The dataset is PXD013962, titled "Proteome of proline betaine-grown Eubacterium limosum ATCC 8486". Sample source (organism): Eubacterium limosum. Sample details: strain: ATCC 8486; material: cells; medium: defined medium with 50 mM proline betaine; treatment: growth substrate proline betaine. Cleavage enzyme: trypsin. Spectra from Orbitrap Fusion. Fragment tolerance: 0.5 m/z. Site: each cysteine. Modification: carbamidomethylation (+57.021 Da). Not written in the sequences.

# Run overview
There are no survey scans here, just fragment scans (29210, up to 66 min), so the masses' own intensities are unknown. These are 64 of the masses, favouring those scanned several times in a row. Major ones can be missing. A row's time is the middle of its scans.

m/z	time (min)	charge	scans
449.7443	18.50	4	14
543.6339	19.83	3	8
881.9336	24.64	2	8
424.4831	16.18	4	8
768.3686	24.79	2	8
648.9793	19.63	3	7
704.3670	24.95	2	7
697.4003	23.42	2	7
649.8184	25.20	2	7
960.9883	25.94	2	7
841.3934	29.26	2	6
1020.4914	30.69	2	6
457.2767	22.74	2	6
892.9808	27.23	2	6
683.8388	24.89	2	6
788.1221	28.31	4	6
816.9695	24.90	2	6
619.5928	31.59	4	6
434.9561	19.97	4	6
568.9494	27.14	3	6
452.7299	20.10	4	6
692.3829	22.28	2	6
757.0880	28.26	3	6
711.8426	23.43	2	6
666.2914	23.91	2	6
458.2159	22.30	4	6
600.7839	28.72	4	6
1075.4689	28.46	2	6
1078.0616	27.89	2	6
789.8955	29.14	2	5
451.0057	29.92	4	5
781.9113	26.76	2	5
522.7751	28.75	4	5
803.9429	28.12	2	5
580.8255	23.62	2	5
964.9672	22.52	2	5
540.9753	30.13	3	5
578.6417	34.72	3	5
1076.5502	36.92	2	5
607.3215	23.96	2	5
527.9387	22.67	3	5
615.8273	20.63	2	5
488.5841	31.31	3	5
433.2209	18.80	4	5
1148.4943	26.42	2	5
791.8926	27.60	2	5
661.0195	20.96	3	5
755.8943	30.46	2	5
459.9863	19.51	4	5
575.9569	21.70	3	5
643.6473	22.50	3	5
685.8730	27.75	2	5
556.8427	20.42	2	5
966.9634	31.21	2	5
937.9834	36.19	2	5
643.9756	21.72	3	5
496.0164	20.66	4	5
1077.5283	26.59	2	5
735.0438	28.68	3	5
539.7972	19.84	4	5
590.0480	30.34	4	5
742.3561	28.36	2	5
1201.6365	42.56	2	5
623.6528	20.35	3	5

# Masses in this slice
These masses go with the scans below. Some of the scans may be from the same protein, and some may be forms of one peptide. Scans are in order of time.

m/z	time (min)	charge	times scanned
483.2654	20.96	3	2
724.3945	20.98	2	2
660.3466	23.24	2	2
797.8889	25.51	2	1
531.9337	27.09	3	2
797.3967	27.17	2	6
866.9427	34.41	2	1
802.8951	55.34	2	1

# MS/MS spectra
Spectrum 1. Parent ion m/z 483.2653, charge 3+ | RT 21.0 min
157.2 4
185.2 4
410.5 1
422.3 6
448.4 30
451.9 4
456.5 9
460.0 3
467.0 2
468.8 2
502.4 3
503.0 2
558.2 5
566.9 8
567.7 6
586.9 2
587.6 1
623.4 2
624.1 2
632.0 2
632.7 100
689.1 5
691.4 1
Peaks accounted for:
y6+	691.4
y9++	502.4
y10++	566.9
y11++	632.7
y12++	689.1
b2+	185.2
y11-H2O++	623.4
a2+	157.2
Putative peptide: ALMEALKSDDVKK - 99%

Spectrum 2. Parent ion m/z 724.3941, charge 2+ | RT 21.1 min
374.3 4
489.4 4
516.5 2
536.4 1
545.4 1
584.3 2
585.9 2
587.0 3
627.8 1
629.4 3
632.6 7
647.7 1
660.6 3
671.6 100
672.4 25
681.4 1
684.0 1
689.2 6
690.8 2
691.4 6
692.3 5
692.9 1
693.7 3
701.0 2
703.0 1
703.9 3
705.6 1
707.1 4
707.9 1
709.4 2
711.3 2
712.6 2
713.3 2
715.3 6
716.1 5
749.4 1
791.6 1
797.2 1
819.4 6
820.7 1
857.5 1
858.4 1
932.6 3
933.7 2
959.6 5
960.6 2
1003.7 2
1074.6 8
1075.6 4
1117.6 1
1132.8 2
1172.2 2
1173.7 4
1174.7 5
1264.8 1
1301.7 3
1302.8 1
Peaks accounted for:
y3+	374.3
y4+	489.4
y6+	691.4
y7+	819.4
y8+	932.6
y10+	1132.8
y11++	632.6
b6+	629.4
b9+	959.6
b10+	1074.6
b11+	1173.7
b12+	1301.7
y8+ isotope	933.7
b9+ isotope	960.6
b10+ isotope	1075.6
b12+ isotope	1302.8
Putative peptide: ALMEALKSDDVKK - 99%

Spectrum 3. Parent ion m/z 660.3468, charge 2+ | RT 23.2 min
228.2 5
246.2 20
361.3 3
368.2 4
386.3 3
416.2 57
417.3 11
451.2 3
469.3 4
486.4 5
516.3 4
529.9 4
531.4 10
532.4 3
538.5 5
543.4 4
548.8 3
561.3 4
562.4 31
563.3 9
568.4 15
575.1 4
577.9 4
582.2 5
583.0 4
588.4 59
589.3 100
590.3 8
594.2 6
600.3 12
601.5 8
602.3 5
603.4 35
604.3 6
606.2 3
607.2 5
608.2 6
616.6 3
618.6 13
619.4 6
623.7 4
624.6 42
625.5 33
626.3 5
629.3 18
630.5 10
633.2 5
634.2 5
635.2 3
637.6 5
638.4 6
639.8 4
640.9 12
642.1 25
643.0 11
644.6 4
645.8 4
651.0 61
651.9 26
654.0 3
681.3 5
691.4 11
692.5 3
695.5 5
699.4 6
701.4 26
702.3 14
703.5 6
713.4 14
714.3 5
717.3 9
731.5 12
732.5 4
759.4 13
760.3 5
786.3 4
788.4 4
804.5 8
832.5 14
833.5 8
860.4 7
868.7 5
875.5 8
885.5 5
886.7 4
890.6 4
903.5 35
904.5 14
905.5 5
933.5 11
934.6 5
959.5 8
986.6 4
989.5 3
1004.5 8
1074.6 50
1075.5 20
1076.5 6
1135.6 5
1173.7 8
Relative to scan 2, the neutral mass is about 128.09 Da lighter. Recurring here: scan 2's b6+, b9+, b10+ and b11+. Moved by the same mass: scan 2's y3+ to 246.2 (y2+ here), y4+ to 361.3 (y3+ here), y7+ to 691.4 (y6+ here), y8+ to 804.5 (y7+ here), y10+ to 1004.5 (y9+ here).
Peaks accounted for:
y2+	246.2
y3+	361.3
y6+	691.4
y7+	804.5
y8+	875.5
y9+	1004.5
y10+	1135.6
y10++	568.4
y11++	624.6
b5+	516.3
b6+	629.3
b9+	959.5
b10+	1074.6
b11+	1173.7
y2-H2O+	228.2
y9-H2O+	986.6
parent-H2O++	651.0
b6+ isotope	630.5
y6+ isotope	692.5
b10+ isotope	1075.5
Putative peptide: ALMEALKSDDVK - 99%

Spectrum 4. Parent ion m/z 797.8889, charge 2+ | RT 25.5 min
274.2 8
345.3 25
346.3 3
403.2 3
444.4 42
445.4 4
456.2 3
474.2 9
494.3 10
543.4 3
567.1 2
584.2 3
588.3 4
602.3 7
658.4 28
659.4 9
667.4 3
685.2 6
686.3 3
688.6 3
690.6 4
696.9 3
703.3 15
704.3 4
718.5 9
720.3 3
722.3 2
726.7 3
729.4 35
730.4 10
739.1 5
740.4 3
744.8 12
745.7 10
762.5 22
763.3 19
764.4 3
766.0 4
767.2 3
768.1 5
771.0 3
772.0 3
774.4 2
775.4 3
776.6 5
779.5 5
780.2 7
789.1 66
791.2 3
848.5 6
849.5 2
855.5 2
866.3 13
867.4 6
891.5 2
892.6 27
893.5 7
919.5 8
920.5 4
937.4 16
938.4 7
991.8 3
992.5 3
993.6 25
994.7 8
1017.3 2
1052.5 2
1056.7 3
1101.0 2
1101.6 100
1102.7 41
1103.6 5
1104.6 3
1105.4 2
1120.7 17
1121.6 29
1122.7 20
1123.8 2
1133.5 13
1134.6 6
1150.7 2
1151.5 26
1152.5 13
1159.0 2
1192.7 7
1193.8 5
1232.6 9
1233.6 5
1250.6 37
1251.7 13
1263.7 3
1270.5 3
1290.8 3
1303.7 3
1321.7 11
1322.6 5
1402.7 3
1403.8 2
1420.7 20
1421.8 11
Peaks accounted for:
y2+	274.2
y3+	345.3
y4+	444.4
y5+	543.4
y6+	658.4
y7+	729.4
y8+	892.6
y9+	993.6
y10+	1121.6
y11+	1192.7
y12+	1263.7
y13++	696.9
y14++	740.4
b4+	403.2
b5+	474.2
b6+	602.3
b7+	703.3
b8+	866.3
b9+	937.4
b10+	1052.5
b11+	1151.5
b12+	1250.6
b13+	1321.7
b14+	1420.7
b5-H2O+	456.2
b6-H2O+	584.2
b7-H2O+	685.2
b11-H2O+	1133.5
b12-H2O+	1232.6
b14-H2O+	1402.7
parent-H2O++	789.1
y4+ isotope	445.4
y6+ isotope	659.4
b7+ isotope	704.3
y7+ isotope	730.4
b8+ isotope	867.4
y8+ isotope	893.5
b9+ isotope	938.4
y9+ isotope	994.7
y10+ isotope	1122.7
b11+ isotope	1152.5
y11+ isotope	1193.8
b12+ isotope	1251.7
b13+ isotope	1322.6
b14+ isotope	1421.8
Putative peptide: DSEAAQTYAN(deam)VVAVR - 99%

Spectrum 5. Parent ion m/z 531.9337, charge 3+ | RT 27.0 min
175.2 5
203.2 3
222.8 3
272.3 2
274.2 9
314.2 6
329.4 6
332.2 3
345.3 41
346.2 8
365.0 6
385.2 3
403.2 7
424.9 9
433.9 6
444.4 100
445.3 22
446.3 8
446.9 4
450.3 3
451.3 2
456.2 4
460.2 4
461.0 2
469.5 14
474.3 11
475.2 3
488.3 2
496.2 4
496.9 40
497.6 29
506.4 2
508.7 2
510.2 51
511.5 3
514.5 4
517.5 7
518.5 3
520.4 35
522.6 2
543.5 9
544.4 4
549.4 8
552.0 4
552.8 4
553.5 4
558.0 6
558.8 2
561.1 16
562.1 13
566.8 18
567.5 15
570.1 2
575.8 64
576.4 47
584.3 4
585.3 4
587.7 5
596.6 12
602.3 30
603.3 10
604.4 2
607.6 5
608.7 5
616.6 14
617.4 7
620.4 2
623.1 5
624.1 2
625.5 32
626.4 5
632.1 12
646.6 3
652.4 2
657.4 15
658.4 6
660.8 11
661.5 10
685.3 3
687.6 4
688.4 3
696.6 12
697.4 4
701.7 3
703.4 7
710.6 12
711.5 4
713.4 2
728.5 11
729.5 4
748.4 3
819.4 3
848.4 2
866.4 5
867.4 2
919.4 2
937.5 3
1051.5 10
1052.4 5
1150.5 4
Against scan 4, the neutral mass is about 0.98 Da lighter. Recurring here: that scan's b7+, b8+, b9+, y2+, y3+, y4+, y5+ and y13++.
Peaks accounted for:
y2+	274.2
y3+	345.3
y4+	444.4
y5+	543.5
y6+	657.4
y7+	728.5
y7++	365.0
y9++	496.9
y10++	561.1
y11++	596.6
y12++	632.1
y13++	696.6
b2+	203.2
b3+	332.2
b4+	403.2
b5+	474.3
b6+	602.3
b7+	703.4
b8+	866.4
b9+	937.5
b9++	469.5
b10+	1051.5
b11+	1150.5
b11++	575.8
b12++	625.5
b13++	660.8
b14++	710.6
b3-H2O+	314.2
b4-H2O+	385.2
b5-H2O+	456.2
b6-H2O+	584.3
b8-H2O+	848.4
b8-H2O++	424.9
b9-H2O+	919.4
b11-H2O++	566.8
b12-H2O++	616.6
y4+ isotope	445.3
b5+ isotope	475.2
y5+ isotope	544.4
b6+ isotope	603.3
y6+ isotope	658.4
y7+ isotope	729.5
b8+ isotope	867.4
b10+ isotope	1052.4
Putative peptide: DSEAAQTYANVVAVR - 99%

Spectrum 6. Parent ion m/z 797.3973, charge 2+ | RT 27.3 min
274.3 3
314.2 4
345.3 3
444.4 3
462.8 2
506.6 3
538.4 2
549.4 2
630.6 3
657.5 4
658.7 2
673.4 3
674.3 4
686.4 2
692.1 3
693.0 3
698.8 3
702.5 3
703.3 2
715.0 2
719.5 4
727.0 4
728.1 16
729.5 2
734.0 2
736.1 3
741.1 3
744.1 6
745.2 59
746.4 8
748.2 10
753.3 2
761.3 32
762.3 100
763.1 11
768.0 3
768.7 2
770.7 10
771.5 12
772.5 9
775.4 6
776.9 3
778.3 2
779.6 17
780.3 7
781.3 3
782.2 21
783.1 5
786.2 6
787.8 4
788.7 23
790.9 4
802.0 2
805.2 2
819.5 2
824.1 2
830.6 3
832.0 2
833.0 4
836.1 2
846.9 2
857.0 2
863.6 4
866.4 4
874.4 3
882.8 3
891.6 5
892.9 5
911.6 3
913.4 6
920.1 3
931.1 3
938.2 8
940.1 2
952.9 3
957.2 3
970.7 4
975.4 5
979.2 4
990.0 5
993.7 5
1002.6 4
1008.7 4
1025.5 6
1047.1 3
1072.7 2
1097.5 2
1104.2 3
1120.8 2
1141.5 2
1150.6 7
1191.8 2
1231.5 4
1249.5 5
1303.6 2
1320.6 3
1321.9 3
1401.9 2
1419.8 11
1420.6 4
The same neutral mass as scan 5, in a different charge state and at about the same time. The peaks in common include that scan's b7+, b8+, b11+, y2+, y3+, y4+ and y6+.
Peaks accounted for:
y2+	274.3
y3+	345.3
y4+	444.4
y6+	657.5
y8+	891.6
y11+	1191.8
b7+	703.3
b8+	866.4
b11+	1150.6
b12+	1249.5
b13+	1320.6
b14+	1419.8
b3-H2O+	314.2
b12-H2O+	1231.5
b13-NH3+	1303.6
b14-H2O+	1401.9
parent-H2O++	788.7
b14+ isotope	1420.6
Putative peptide: DSEAAQTYANVVAVR - 90%

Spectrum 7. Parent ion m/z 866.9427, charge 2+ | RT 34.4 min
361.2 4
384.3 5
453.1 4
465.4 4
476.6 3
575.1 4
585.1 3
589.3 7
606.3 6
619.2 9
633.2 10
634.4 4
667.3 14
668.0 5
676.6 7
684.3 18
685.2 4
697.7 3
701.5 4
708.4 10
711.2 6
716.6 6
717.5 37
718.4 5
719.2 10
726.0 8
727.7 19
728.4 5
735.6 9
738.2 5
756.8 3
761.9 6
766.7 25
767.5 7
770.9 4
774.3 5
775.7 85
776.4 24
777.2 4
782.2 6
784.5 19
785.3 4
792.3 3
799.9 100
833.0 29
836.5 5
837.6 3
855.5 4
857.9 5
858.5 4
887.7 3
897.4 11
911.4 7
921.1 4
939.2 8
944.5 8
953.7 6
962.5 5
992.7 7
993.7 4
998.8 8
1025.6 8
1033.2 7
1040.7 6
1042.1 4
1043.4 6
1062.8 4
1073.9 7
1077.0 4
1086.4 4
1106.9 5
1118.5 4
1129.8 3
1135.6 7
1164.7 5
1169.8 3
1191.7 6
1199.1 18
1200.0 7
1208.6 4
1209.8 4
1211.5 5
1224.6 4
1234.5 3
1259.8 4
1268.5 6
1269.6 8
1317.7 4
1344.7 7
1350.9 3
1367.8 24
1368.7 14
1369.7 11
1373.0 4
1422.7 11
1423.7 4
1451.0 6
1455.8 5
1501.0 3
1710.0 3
Peaks accounted for:
y4+	465.4
y7+	708.4
y8+	836.5
y12+	1344.7
b5+	633.2
b7+	897.4
b8+	1025.6
b11+	1268.5
b12+	1367.8
b12++	684.3
b13++	727.7
b14++	784.5
b6-NH3+	717.5
b14-H2O++	775.7
a3+	361.2
b5+ isotope	634.4
b6-NH3+ isotope	718.4
y8+ isotope	837.6
b12+ isotope	1368.7
Putative peptide: KFIEDTYQGSVVSIF - 99%

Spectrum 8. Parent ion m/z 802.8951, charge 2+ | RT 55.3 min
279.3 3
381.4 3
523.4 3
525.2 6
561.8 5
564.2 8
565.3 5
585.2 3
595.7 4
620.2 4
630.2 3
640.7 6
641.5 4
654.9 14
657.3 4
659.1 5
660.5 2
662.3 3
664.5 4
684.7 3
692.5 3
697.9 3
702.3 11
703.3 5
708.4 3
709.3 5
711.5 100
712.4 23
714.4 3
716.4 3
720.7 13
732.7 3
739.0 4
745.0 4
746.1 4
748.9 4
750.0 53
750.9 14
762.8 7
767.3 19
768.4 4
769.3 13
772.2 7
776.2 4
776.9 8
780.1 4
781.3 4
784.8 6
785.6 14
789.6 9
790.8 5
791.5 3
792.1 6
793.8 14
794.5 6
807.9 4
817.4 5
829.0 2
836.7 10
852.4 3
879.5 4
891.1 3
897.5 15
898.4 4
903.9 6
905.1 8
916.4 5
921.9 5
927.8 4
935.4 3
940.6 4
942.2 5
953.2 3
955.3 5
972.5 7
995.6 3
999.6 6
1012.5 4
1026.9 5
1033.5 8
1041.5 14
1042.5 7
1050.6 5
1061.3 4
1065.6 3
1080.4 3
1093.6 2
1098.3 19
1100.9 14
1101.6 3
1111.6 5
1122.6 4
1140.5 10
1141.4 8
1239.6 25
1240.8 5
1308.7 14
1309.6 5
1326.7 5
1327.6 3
Compared with scan 7, the neutral mass is about 128.10 Da lighter. The peaks in common include that scan's y7+ and y8+. Shifted by that mass: that scan's b7+ to 769.3 (b6+ here), b8+ to 897.5 (b7+ here), b11+ to 1140.5 (b10+ here), b12+ to 1239.6 (b11+ here).
Peaks accounted for:
y2+	279.3
y5+	564.2
y7+	708.4
y8+	836.7
y9+	999.6
y10+	1100.9
b6+	769.3
b7+	897.5
b9+	1041.5
b10+	1140.5
b11+	1239.6
b7-H2O+	879.5
b10-H2O+	1122.6
b12-H2O+	1308.7
parent-H2O++	793.8
b7+ isotope	898.4
b9+ isotope	1042.5
b10+ isotope	1141.4
b11+ isotope	1240.8
Putative peptide: FIEDTYQGSVVSIF - 99%

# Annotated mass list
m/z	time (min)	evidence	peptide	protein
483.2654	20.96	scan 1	ALMEALKSDDVKK	Lipoprotein (A0AAC9QV52)
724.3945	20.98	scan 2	ALMEALKSDDVKK	Lipoprotein (A0AAC9QV52)
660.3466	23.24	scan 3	ALMEALKSDDVK	Lipoprotein (A0AAC9QV52)
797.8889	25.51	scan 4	DSEAAQTYAN(deam)VVAVR	Lipoprotein (A0AAC9QV52)
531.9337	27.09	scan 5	DSEAAQTYANVVAVR	Lipoprotein (A0AAC9QV52)
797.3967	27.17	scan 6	DSEAAQTYANVVAVR	Lipoprotein (A0AAC9QV52)
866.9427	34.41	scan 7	KFIEDTYQGSVVSIF	Lipoprotein (A0AAC9QV52)
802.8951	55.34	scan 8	FIEDTYQGSVVSIF	Lipoprotein (A0AAC9QV52)

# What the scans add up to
- Scans 1, 2, 3, 4, 5, 6, 7 and 8: 5 peptides of Lipoprotein (B2M23_12520, A0AAC9QV52). These scans cover residues 226-240 and 251-277 of its 277 residues.